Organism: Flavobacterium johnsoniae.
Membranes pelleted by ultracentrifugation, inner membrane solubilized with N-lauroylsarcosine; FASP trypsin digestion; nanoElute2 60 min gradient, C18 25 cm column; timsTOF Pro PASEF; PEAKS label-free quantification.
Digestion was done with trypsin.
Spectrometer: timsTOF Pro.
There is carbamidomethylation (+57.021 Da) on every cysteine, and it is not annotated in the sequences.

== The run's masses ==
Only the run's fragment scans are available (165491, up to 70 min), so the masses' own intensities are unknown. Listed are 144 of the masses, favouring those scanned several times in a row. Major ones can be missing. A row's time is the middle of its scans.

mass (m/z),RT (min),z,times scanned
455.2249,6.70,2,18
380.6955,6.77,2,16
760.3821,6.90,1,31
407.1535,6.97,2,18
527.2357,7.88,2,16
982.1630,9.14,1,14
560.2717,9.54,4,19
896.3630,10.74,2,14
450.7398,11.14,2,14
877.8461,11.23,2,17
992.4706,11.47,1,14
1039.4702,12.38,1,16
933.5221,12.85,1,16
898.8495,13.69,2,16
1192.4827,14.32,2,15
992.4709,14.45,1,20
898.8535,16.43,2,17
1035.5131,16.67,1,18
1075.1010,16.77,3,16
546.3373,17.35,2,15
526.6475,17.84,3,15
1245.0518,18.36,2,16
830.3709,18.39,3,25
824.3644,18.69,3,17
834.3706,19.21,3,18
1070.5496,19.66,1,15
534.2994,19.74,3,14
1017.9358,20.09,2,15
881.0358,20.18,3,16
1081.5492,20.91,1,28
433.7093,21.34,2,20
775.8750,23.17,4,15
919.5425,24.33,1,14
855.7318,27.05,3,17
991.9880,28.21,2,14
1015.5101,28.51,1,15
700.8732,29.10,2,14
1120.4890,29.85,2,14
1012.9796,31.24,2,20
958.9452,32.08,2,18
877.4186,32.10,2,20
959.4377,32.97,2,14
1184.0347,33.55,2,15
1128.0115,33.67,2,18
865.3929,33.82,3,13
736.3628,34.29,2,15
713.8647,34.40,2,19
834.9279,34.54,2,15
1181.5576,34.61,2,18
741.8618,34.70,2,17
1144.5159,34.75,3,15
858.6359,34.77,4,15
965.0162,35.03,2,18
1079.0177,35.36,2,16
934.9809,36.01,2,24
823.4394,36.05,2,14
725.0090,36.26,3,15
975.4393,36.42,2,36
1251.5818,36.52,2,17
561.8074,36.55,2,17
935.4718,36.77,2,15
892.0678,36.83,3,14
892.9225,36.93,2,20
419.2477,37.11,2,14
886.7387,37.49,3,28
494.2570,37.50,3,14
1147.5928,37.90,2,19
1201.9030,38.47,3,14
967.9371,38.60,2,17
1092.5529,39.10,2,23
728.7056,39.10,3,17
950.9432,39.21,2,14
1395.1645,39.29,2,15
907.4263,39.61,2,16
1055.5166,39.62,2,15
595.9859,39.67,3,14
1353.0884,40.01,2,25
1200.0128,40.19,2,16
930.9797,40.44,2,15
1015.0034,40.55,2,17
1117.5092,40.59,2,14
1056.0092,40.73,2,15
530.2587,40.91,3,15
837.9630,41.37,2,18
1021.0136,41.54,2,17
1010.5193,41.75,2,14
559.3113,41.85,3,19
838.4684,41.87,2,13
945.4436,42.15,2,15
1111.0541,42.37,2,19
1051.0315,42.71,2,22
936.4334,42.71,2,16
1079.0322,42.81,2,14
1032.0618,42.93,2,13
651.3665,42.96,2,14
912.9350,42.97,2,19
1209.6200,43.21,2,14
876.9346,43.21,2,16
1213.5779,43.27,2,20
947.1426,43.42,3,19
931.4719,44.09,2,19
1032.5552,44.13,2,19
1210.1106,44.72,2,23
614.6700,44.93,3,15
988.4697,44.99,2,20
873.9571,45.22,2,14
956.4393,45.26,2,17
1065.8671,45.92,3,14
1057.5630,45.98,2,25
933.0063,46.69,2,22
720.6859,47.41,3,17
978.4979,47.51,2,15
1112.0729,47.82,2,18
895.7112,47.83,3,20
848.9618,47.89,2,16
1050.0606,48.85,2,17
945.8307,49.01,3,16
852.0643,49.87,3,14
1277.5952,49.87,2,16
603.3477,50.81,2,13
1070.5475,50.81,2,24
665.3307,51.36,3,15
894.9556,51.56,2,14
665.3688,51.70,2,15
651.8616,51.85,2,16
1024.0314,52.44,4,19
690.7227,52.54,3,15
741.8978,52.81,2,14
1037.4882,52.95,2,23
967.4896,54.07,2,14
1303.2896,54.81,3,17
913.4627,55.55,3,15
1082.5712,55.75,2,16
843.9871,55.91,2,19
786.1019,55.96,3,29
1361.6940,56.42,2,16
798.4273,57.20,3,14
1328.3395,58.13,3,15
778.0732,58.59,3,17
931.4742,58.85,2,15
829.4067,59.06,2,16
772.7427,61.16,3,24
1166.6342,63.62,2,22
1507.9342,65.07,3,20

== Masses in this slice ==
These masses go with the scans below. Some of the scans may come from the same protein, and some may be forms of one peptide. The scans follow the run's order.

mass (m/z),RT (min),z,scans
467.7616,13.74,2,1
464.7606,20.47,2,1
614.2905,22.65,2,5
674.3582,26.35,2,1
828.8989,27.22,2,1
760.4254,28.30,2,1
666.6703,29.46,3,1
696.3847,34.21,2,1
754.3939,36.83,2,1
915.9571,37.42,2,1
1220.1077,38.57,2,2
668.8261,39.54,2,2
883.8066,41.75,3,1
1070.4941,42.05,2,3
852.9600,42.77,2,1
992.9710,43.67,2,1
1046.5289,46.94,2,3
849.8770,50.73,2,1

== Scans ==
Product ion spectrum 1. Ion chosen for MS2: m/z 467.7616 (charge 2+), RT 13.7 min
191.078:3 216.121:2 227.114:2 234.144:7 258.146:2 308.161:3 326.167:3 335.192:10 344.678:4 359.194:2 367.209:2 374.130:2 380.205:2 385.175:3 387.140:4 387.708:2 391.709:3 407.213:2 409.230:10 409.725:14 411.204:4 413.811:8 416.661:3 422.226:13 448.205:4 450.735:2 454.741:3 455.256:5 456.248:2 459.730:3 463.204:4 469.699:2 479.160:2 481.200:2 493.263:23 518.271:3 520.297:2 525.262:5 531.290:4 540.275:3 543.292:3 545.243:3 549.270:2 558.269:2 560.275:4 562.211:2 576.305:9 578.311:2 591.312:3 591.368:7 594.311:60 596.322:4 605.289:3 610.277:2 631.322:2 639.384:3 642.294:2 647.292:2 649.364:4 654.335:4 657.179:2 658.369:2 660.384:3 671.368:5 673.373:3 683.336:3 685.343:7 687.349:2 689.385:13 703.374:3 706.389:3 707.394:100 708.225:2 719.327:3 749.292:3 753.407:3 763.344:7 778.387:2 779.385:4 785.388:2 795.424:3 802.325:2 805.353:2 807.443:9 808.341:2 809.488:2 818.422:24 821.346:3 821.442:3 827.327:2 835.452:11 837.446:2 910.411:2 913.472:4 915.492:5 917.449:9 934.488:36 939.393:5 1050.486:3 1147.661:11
Possible identities:
1) VQITASTSK (99%)
Protein: Iron complex outermembrane recepter protein (SAMN05444388_10784, A0A1M5QLZ0)
Peaks accounted for: y2 at 234.144; y3 at 335.192; y4 at 422.226; y5 at 493.263; y6 at 594.311; y7 at 707.394; y8 at 835.452; y6-H2O at 576.305; y7-H2O at 689.385; y8-NH3 at 818.422; y8-H2O++ at 409.230

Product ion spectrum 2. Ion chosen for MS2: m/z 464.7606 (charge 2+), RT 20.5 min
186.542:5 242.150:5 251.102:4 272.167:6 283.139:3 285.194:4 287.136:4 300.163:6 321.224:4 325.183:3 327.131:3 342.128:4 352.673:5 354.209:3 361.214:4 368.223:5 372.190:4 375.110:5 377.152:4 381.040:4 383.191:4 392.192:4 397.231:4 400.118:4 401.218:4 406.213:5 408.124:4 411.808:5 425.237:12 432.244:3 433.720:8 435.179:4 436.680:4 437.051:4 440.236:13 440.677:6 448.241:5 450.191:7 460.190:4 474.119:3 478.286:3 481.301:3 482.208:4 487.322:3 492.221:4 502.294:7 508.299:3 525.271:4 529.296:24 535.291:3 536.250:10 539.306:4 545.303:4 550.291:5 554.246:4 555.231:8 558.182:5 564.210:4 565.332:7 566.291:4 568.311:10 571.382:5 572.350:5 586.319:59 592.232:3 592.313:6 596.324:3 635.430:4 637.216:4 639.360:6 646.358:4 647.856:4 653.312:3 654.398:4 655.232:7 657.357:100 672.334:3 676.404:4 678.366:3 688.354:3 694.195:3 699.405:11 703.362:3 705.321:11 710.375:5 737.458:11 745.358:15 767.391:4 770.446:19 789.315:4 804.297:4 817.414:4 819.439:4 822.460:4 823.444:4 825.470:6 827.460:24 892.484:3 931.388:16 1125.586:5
Possible identities:
1) TGLAGPGIDK (99%)
Protein: Iron complex outermembrane recepter protein (SAMN05444388_10784, A0A1M5QLZ0)
Peaks accounted for: y4 at 432.244; y5 at 529.296; y6 at 586.319; y7 at 657.357; y8 at 770.446; y9 at 827.460; y6-H2O at 568.311; b4-H2O at 325.183; int GLA at 242.150; int AGPG at 283.139; int PGID at 383.191

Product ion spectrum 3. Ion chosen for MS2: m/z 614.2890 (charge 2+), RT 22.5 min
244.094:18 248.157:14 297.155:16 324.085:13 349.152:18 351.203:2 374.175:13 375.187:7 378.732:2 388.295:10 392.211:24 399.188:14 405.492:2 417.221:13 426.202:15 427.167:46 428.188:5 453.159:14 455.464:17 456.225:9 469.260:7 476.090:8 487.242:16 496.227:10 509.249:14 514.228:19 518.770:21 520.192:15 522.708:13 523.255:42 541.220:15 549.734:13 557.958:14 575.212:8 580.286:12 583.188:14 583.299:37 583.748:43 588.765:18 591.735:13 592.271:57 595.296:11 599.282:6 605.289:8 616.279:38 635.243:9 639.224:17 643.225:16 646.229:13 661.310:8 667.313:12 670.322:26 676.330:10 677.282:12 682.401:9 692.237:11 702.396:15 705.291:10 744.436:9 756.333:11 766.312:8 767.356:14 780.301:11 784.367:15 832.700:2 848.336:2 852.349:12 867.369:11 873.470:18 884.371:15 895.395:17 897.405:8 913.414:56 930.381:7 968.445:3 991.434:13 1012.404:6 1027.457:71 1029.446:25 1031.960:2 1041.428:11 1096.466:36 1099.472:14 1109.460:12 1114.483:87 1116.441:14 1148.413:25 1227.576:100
Possible identities:
1) ISNENFMSGTK (99%)
Protein: Iron complex outermembrane recepter protein (SAMN05444388_10784, A0A1M5QLZ0)
Peaks accounted for: y2 at 248.157; y4 at 392.211; y5 at 523.255; y6 at 670.322; y7 at 784.367; y8 at 913.414; y9 at 1027.457; y9++ at 514.228; y10 at 1114.483; y4-NH3 at 375.187; y8-H2O at 895.395; y10-H2O at 1096.466; b3-H2O at 297.155; b4-H2O at 426.202; b5-NH3 at 541.220; prec-H2O++ at 605.289

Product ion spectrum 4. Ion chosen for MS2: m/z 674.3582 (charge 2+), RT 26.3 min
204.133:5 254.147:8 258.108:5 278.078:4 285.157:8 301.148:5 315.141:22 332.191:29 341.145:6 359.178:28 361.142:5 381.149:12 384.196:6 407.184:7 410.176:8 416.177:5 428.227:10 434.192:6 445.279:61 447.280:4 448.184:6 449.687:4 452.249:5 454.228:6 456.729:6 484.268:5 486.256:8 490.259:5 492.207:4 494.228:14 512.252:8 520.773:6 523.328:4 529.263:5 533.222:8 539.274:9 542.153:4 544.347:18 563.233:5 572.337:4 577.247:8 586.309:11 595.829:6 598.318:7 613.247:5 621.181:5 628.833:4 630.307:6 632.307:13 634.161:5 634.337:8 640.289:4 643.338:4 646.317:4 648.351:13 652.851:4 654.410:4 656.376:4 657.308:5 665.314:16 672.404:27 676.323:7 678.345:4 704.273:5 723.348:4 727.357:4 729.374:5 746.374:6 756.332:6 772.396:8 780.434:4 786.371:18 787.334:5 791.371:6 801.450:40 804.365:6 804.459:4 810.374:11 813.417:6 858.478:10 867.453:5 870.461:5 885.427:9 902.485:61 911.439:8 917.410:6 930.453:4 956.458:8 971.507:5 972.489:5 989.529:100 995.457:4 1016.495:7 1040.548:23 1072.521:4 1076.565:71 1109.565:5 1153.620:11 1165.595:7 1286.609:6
Possible identities:
1) GTISSTEQVLQGK (99%)
Protein: Iron complex outermembrane recepter protein (SAMN05444388_10784, A0A1M5QLZ0)
Peaks accounted for: y2 at 204.133; y3 at 332.191; y4 at 445.279; y5 at 544.347; y6 at 672.404; y7 at 801.450; y8 at 902.485; y9 at 989.529; y10 at 1076.565; b7 at 676.323; b8 at 804.365; y9-H2O at 971.507; y9-NH3 at 972.489; y9-H2O++ at 486.256; y11-H2O++ at 586.309; b3-H2O at 254.147; b6-H2O at 529.263; b8-H2O at 786.371; b8-NH3 at 787.334; b9-H2O at 885.427; int EQ at 258.108

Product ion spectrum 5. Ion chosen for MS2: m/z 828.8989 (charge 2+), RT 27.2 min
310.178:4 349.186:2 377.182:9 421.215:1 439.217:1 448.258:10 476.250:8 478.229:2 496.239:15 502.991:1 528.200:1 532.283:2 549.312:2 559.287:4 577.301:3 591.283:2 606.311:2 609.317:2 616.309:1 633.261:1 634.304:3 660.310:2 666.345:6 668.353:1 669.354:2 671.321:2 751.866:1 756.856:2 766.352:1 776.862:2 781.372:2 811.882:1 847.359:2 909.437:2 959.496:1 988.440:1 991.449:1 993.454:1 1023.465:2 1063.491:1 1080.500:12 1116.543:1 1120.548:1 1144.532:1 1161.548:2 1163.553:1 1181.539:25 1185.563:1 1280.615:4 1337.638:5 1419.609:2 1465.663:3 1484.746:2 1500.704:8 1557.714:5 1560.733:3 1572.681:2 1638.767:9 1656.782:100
Possible identities:
1) VGYGVTGNQDGIGEYK (99%)
Protein: Iron complex outermembrane recepter protein (SAMN05444388_10784, A0A1M5QLZ0)
Peaks accounted for: y2 at 310.178; y3 at 439.217; y4 at 496.239; y5 at 609.317; y6 at 666.345; y7 at 781.372; y8 at 909.437; y9 at 1023.465; y10 at 1080.500; y11 at 1181.539; y11++ at 591.283; y12 at 1280.615; y13 at 1337.638; y14 at 1500.704; y15 at 1557.714; b4 at 377.182; b5 at 476.250; b6 at 577.301; b10 at 991.449; b12 at 1161.548; y3-H2O at 421.215; y4-H2O at 478.229; y11-H2O at 1163.553; y13-H2O++ at 660.310; b6-H2O at 559.287; b7-H2O at 616.309; b12-NH3 at 1144.532; a4 at 349.186; a5 at 448.258; prec at 1656.782

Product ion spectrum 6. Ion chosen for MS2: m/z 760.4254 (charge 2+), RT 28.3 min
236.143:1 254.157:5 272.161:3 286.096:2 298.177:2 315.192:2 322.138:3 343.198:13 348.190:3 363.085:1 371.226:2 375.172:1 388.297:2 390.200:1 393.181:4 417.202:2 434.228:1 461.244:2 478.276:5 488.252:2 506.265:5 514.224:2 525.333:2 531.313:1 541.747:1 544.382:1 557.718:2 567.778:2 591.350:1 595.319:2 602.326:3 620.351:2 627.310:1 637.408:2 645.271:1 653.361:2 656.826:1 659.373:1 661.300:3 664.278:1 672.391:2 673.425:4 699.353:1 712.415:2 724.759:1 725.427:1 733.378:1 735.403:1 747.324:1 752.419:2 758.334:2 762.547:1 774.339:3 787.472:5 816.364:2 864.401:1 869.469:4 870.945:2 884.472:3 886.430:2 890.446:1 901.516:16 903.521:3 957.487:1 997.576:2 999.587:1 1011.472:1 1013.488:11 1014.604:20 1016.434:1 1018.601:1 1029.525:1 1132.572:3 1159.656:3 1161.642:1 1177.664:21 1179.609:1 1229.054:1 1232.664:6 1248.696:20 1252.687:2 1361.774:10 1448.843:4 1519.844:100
Possible identities:
1) ASIAYLNNEGVIKK (99%)
Protein: Iron complex outermembrane recepter protein (SAMN05444388_10784, A0A1M5QLZ0)
Peaks accounted for: y3 at 388.297; y5 at 544.382; y6 at 673.425; y7 at 787.472; y8 at 901.516; y9 at 1014.604; y10 at 1177.664; y11 at 1248.696; y12 at 1361.774; b3 at 272.161; b4 at 343.198; b5 at 506.265; b7 at 733.378; b11 at 1132.572; y8-NH3 at 884.472; y9-NH3 at 997.576; y10-H2O at 1159.656; y12-H2O++ at 672.391; b5-H2O at 488.252; prec at 1519.844; int IAY at 348.190

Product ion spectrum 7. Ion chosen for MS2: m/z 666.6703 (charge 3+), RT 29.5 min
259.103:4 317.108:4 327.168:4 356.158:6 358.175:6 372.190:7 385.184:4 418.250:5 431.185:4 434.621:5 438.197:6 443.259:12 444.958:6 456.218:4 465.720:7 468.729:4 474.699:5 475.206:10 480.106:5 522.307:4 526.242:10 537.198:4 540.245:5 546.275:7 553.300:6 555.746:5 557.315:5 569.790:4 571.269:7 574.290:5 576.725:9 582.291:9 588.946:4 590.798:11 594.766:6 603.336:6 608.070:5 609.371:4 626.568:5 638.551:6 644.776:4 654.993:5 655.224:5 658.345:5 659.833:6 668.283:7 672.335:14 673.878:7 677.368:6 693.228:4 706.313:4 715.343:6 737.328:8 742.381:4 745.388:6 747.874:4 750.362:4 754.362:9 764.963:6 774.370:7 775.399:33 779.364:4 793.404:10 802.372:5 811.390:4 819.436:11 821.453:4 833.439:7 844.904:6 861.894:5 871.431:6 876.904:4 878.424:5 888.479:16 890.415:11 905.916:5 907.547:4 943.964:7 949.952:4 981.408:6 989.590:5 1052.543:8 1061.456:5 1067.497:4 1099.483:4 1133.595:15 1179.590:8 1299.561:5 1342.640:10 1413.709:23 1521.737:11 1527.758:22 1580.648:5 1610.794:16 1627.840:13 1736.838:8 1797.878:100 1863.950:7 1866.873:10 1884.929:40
Possible identities:
1) LSGNVNAYQYLGDNKDVK (99%)
Protein: Iron complex outermembrane recepter protein (SAMN05444388_10784, A0A1M5QLZ0)
Peaks accounted for: y5 at 603.336; y7 at 775.399; y8 at 888.479; y10 at 1179.590; y11 at 1342.640; y12 at 1413.709; y13 at 1527.758; y16 at 1797.878; y17 at 1884.929; b4 at 372.190; b16++ at 876.904; y17-H2O at 1866.873; b8-NH3 at 802.372; int SGN at 259.103; int DNK at 358.175; int GNVN at 385.184

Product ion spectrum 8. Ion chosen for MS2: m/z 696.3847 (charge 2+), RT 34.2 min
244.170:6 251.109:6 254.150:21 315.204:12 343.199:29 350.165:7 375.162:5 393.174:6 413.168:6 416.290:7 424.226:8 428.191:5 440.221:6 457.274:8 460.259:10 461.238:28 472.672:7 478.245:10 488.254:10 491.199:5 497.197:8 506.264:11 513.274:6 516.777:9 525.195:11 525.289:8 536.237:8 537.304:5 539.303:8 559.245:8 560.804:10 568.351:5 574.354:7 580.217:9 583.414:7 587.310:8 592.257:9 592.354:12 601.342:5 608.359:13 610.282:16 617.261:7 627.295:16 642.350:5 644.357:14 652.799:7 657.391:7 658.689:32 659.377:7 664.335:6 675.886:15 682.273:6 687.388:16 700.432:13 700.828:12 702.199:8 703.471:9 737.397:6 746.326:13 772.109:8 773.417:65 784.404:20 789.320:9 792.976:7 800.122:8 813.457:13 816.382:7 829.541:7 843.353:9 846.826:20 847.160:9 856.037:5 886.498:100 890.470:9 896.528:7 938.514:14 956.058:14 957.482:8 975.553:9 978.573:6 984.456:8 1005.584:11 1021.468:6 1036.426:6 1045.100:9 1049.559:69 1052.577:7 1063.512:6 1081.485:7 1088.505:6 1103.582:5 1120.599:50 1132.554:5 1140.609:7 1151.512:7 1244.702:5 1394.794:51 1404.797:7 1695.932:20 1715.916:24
Relative to scan 6, the neutral mass is about 128.08 Da lighter. Shared peaks include scan 6's b4, b5 and b11. Moved by the same mass: scan 6's y5 to 416.290 (y4 here), y7 to 659.377 (y6 here), y8 to 773.417 (y7 here), y10 to 1049.559 (y9 here), y11 to 1120.599 (y10 here).
Possible identities:
1) ASIAYLNNEGVIK (99%)
Protein: Iron complex outermembrane recepter protein (SAMN05444388_10784, A0A1M5QLZ0)
Peaks accounted for: y4 at 416.290; y6 at 659.377; y7 at 773.417; y8 at 886.498; y9 at 1049.559; y9++ at 525.289; y10 at 1120.599; y10++ at 560.804; b4 at 343.199; b5 at 506.264; b11 at 1132.554; y6-NH3 at 642.350; y9-NH3++ at 516.777; y10-NH3 at 1103.582; b3-H2O at 254.150; b5-H2O at 488.254; b6-H2O at 601.342; a3 at 244.170; a4 at 315.204; prec-H2O++ at 687.388

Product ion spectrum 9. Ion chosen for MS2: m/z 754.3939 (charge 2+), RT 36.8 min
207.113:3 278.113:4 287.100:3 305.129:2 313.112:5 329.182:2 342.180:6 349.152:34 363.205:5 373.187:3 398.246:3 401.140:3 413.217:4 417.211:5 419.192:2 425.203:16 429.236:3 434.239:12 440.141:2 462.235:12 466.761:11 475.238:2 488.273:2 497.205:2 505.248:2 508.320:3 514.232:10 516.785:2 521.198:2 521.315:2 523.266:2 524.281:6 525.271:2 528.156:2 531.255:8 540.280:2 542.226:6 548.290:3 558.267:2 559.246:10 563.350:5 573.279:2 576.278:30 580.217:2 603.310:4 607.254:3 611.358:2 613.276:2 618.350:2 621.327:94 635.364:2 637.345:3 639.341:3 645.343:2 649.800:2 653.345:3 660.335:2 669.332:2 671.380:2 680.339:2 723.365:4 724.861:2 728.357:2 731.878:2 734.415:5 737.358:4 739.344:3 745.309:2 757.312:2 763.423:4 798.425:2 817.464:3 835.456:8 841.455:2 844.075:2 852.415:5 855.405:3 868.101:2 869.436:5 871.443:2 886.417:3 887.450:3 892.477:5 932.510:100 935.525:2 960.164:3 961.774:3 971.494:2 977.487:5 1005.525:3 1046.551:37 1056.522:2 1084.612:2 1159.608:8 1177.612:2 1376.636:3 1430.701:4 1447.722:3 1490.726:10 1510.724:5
Possible identities:
1) AYNLNPTIPVYDK (99%)
Protein: Iron complex outermembrane recepter protein (SAMN05444388_10784, A0A1M5QLZ0)
Peaks accounted for: y3 at 425.203; y5 at 621.327; y6 at 734.415; y7 at 835.456; y8 at 932.510; y8++ at 466.761; y9 at 1046.551; y11++ at 637.345; b3 at 349.152; b4 at 462.235; b5 at 576.278; y5-H2O at 603.310; b5-H2O at 558.267; b5-NH3 at 559.246; a2 at 207.113; a4 at 434.239; int YN at 278.113; int NLN at 342.180; int PTIPVY at 671.380

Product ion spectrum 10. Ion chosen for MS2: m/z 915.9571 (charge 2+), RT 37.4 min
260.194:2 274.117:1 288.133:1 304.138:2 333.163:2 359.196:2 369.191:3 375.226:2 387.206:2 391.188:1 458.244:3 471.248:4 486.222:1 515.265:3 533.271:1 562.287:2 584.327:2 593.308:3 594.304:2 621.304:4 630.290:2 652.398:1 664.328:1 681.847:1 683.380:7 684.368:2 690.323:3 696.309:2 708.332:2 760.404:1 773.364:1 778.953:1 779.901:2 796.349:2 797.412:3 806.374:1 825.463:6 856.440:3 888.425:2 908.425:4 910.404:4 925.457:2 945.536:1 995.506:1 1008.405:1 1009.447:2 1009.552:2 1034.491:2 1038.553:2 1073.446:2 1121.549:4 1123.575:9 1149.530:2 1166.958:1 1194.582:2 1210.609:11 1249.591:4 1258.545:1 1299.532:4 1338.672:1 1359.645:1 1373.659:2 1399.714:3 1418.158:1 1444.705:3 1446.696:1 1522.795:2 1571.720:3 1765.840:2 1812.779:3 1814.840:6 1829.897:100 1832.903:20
Possible identities:
1) WSLAYSPTQNPNPDLK (99%)
Protein: Iron complex outermembrane recepter protein (SAMN05444388_10784, A0A1M5QLZ0)
Peaks accounted for: y2 at 260.194; y3 at 375.226; y6 at 683.380; y7 at 797.412; y8 at 925.457; y10 at 1123.575; y10++ at 562.287; y11 at 1210.609; y12 at 1373.659; y13 at 1444.705; b2 at 274.117; b3 at 387.206; b4 at 458.244; b5 at 621.304; b6 at 708.332; b9 at 1034.491; b12 at 1359.645; b14 at 1571.720; b3-H2O at 369.191; b6-H2O at 690.323; b8-H2O at 888.425; a5 at 593.308

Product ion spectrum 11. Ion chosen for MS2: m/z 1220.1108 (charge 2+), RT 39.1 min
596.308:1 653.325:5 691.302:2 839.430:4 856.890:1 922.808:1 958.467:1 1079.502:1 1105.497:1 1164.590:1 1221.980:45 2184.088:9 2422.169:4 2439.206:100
Possible identities:
1) LQNDGYQLNEVQVVSVGYGTQK (60%)
Protein: Iron complex outermembrane recepter protein (SAMN05444388_10784, A0A1M5QLZ0), if the peptide is right
Peaks accounted for: y5 at 596.308; y6 at 653.325; y8 at 839.430; b6 at 691.302; prec at 2439.206

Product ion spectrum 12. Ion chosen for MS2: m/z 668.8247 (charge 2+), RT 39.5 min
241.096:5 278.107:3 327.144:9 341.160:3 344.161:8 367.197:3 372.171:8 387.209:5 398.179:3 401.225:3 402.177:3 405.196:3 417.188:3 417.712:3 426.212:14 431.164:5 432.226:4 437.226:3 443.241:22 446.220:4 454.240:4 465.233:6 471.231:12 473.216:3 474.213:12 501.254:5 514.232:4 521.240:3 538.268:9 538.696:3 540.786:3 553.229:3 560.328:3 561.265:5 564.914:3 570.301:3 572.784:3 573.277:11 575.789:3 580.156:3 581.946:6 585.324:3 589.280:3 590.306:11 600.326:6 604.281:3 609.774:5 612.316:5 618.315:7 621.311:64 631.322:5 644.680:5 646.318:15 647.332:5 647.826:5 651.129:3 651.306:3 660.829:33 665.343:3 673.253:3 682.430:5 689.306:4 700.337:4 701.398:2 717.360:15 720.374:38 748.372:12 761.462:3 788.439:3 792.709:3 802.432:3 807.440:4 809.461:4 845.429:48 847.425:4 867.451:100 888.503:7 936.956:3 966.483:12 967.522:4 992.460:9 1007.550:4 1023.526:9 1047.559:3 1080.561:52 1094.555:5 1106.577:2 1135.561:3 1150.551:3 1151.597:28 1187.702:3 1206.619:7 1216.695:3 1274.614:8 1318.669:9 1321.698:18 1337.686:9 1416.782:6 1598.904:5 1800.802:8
Possible identities:
1) WGTFPSASAAWR (50%)
Protein: Iron complex outermembrane recepter protein (SAMN05444388_10784, A0A1M5QLZ0), if the peptide is right
Peaks accounted for: y5 at 590.306; y7 at 748.372; y8 at 845.429; y11 at 1150.551; y11++ at 575.789; b5 at 589.280; y5-NH3 at 573.277; y10-H2O++ at 538.268; b3-H2O at 327.144; b4-H2O at 474.213
Looks chimeric with: WAGGVFVGQNFR/2 at m/z 669.34, with y5 at 621.311; y7 at 867.451; y10 at 1080.561; y11 at 1151.597

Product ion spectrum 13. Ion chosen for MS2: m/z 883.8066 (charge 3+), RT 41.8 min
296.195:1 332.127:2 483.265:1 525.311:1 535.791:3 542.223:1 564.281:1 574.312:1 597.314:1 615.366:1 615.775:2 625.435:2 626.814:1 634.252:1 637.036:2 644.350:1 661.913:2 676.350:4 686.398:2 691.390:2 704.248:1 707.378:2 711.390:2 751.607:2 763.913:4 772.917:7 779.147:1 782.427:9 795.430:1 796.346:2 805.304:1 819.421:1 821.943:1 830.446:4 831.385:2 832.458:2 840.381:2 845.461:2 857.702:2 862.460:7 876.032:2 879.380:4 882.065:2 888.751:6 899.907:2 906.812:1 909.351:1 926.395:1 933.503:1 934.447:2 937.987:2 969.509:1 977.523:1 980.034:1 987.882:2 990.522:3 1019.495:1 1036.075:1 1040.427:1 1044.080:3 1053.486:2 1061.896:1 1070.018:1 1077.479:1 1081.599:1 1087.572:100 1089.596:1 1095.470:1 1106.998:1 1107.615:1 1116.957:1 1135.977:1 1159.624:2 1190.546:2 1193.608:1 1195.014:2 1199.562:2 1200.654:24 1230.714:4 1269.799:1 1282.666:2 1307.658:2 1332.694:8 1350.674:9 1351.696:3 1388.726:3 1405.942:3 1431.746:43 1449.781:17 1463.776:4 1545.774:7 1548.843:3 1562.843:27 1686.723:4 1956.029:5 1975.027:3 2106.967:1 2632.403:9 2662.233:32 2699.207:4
Possible identities:
1) KLVTGTVYDNTGTVLPGASVLETGTR (90%)
Protein: Iron complex outermembrane recepter protein (SAMN05444388_10784, A0A1M5QLZ0)
Peaks accounted for: y6 at 676.350; y8 at 862.460; y9 at 933.503; y10 at 990.522; y11 at 1087.572; y12 at 1200.654; b9 at 977.523; b13 at 1350.674; b14 at 1449.781; b15 at 1562.843; b16++ at 830.446; b19++ at 937.987; b21++ at 1044.080; b8-NH3 at 845.461; b13-H2O at 1332.694; b14-H2O at 1431.746; b15-H2O++ at 772.917; b16-NH3++ at 821.943; b20-H2O at 1956.029

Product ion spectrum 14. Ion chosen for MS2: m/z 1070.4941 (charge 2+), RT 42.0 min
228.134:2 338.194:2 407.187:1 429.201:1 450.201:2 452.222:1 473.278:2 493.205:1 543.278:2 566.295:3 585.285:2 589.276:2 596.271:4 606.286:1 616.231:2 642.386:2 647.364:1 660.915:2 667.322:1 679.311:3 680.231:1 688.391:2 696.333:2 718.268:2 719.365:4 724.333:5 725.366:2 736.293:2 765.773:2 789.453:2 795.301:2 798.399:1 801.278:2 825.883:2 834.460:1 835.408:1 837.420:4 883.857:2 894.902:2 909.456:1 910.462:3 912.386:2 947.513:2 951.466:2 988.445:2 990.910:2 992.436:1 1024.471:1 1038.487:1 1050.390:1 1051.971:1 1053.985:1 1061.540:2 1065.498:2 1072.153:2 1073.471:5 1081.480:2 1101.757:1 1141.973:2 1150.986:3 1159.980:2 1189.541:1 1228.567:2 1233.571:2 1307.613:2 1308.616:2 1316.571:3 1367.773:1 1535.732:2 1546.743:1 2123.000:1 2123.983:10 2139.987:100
Possible identities:
1) SGFVTDAFSYNNLGAGSNYR (90%)
Protein: Iron complex outermembrane recepter protein (SAMN05444388_10784, A0A1M5QLZ0)
Peaks accounted for: y3 at 452.222; y5 at 596.271; y6 at 667.322; y7 at 724.333; y8 at 837.420; y9 at 951.466; y10 at 1065.498; y11 at 1228.567; y11-NH3++ at 606.286
Looks chimeric with: YQISNLDLNGDDQVDYLR/2 at m/z 1071.01, with y4 at 566.295; b6 at 719.365; b11 at 1233.571; y11 at 1307.613; y13 at 1535.732

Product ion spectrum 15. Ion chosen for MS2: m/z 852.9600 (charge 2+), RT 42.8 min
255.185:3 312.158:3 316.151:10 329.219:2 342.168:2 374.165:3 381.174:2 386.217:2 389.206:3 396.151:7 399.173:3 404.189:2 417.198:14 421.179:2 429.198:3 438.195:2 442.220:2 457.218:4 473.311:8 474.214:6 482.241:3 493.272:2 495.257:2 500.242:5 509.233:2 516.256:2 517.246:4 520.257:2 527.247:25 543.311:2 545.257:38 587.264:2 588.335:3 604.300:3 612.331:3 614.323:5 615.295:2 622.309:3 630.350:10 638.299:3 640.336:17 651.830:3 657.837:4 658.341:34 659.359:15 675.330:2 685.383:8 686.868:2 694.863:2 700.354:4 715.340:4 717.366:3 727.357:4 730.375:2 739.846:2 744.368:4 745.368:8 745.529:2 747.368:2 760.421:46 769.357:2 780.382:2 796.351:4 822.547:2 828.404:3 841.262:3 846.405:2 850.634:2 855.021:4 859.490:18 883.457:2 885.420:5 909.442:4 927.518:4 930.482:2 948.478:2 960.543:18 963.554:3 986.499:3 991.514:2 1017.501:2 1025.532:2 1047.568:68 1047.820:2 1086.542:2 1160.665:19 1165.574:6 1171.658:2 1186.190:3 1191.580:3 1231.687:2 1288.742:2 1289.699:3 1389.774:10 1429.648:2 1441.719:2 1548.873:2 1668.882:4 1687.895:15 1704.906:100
Possible identities:
1) SDLTGAISTVTADNLVK (99%)
Protein: Iron complex outermembrane recepter protein (SAMN05444388_10784, A0A1M5QLZ0)
Peaks accounted for: y4 at 473.311; y5 at 588.335; y7 at 760.421; y8 at 859.490; y9 at 960.543; y10 at 1047.568; y11 at 1160.665; y12 at 1231.687; y14 at 1389.774; b3 at 316.151; b4 at 417.198; b5 at 474.214; b6 at 545.257; b7 at 658.341; b8 at 745.368; y14-NH3++ at 686.868; b6-H2O at 527.247; b7-H2O at 640.336; b8-H2O at 727.357; b9-H2O at 828.404; b15-H2O at 1441.719; a4 at 389.206; a7 at 630.350; prec at 1704.906

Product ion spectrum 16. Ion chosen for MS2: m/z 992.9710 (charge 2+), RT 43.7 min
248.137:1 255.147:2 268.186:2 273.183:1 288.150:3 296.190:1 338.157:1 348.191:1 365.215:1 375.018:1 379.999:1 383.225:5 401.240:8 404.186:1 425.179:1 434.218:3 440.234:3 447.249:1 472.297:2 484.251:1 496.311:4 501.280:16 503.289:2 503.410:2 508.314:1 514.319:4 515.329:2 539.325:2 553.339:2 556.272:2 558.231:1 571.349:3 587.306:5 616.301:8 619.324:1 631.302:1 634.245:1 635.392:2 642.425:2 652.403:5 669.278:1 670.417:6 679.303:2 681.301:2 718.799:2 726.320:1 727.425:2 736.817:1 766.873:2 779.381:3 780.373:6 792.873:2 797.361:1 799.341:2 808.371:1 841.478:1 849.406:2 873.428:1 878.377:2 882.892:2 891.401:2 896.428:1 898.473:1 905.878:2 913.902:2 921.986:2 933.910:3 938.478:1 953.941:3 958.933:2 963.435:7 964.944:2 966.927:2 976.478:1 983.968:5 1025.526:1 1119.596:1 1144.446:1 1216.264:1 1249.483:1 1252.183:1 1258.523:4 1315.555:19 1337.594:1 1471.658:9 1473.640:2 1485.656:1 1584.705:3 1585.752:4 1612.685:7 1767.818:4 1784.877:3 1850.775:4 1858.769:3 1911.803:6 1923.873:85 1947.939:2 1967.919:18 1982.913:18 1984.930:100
Possible identities:
1) SLSILGVGNDSYYDPATGR (90%)
Protein: Iron complex outermembrane recepter protein (SAMN05444388_10784, A0A1M5QLZ0)
Peaks accounted for: y5 at 501.280; y6 at 616.301; y7 at 779.381; y11 at 1258.523; y12 at 1315.555; y14 at 1471.658; y15 at 1584.705; y15++ at 792.873; y16++ at 849.406; y17 at 1784.877; b3 at 288.150; b4 at 401.240; b5 at 514.319; b6 at 571.349; b7 at 670.417; b8 at 727.425; b9 at 841.478; y5-NH3 at 484.251; y17-NH3 at 1767.818; b4-H2O at 383.225; b5-H2O at 496.311; b6-H2O at 553.339; b7-H2O at 652.403; b10-H2O at 938.478; b11-H2O at 1025.526; prec-H2O++ at 983.968

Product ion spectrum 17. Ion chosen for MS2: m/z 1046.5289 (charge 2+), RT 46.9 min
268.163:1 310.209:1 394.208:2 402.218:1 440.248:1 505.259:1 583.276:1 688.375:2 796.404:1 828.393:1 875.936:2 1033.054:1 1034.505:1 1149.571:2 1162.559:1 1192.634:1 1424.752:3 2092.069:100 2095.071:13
Possible identities:
1) LPTYNVPDDFLGSGITSAPK (60%)
Protein: Iron complex outermembrane recepter protein (SAMN05444388_10784, A0A1M5QLZ0), if the peptide is right
Peaks accounted for: y12 at 1192.634; b6 at 688.375; b10 at 1162.559; prec at 2092.069

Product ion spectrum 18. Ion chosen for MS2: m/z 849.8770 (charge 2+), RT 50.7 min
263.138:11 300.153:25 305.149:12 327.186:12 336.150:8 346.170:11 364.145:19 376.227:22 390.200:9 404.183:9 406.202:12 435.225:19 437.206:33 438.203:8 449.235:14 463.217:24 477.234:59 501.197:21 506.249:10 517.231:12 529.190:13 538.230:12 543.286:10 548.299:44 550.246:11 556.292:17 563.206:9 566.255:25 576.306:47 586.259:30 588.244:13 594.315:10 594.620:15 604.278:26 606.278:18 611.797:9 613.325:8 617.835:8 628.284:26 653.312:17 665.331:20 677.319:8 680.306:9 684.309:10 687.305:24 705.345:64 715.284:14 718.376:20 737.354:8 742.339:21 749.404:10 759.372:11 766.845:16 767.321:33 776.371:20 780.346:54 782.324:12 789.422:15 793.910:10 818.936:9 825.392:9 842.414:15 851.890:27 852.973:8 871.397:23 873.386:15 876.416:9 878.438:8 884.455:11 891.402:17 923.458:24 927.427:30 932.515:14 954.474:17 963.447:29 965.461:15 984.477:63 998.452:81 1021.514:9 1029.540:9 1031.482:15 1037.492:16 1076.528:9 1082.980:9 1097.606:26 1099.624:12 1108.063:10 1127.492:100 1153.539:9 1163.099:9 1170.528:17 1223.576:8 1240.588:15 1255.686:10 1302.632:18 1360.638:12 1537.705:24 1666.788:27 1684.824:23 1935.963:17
Possible identities:
1) YSDYWIEDASFFR (90%)
Protein: Iron complex outermembrane recepter protein (SAMN05444388_10784, A0A1M5QLZ0)
Peaks accounted for: y4 at 556.292; y6 at 742.339; y7 at 871.397; y8 at 984.477; b4 at 529.190; b5 at 715.284; y9-NH3 at 1153.539; a4 at 501.197

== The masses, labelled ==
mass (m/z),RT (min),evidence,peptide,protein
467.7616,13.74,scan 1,VQITASTSK,Iron complex outermembrane recepter protein (A0A1M5QLZ0)
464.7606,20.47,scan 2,TGLAGPGIDK,Iron complex outermembrane recepter protein (A0A1M5QLZ0)
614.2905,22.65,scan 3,ISNENFMSGTK,Iron complex outermembrane recepter protein (A0A1M5QLZ0)
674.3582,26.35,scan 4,GTISSTEQVLQGK,Iron complex outermembrane recepter protein (A0A1M5QLZ0)
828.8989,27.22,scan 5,VGYGVTGNQDGIGEYK,Iron complex outermembrane recepter protein (A0A1M5QLZ0)
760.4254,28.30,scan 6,ASIAYLNNEGVIKK,Iron complex outermembrane recepter protein (A0A1M5QLZ0)
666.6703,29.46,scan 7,LSGNVNAYQYLGDNKDVK,Iron complex outermembrane recepter protein (A0A1M5QLZ0)
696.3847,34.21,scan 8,ASIAYLNNEGVIK,Iron complex outermembrane recepter protein (A0A1M5QLZ0)
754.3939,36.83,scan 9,AYNLNPTIPVYDK,Iron complex outermembrane recepter protein (A0A1M5QLZ0)
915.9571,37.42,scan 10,WSLAYSPTQNPNPDLK,Iron complex outermembrane recepter protein (A0A1M5QLZ0)
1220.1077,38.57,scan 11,LQNDGYQLNEVQVVSVGYGTQK (uncertain),"Iron complex outermembrane recepter protein (A0A1M5QLZ0), if the peptide is right"
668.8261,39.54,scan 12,WGTFPSASAAWR (uncertain),"Iron complex outermembrane recepter protein (A0A1M5QLZ0), if the peptide is right"
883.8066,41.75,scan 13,KLVTGTVYDNTGTVLPGASVLETGTR,Iron complex outermembrane recepter protein (A0A1M5QLZ0)
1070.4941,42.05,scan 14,SGFVTDAFSYNNLGAGSNYR,Iron complex outermembrane recepter protein (A0A1M5QLZ0)
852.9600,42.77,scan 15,SDLTGAISTVTADNLVK,Iron complex outermembrane recepter protein (A0A1M5QLZ0)
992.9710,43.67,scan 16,SLSILGVGNDSYYDPATGR,Iron complex outermembrane recepter protein (A0A1M5QLZ0)
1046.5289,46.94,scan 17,LPTYNVPDDFLGSGITSAPK (uncertain),"Iron complex outermembrane recepter protein (A0A1M5QLZ0), if the peptide is right"
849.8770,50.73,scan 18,YSDYWIEDASFFR,Iron complex outermembrane recepter protein (A0A1M5QLZ0)

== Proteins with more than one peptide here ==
- Scans 1, 2, 3, 4, 5, 6, 7, 8, 9, 10, 13, 14, 15, 16 and 18: 15 peptides of Iron complex outermembrane recepter protein (SAMN05444388_10784, A0A1M5QLZ0). These scans cover residues 38-63, 96-104, 132-161, 323-336, 342-359, 382-394, 521-540, 600-610, 620-670, 906-918 and 976-985 of its 1005 residues. Scans 11, 12 and 17 may belong here too.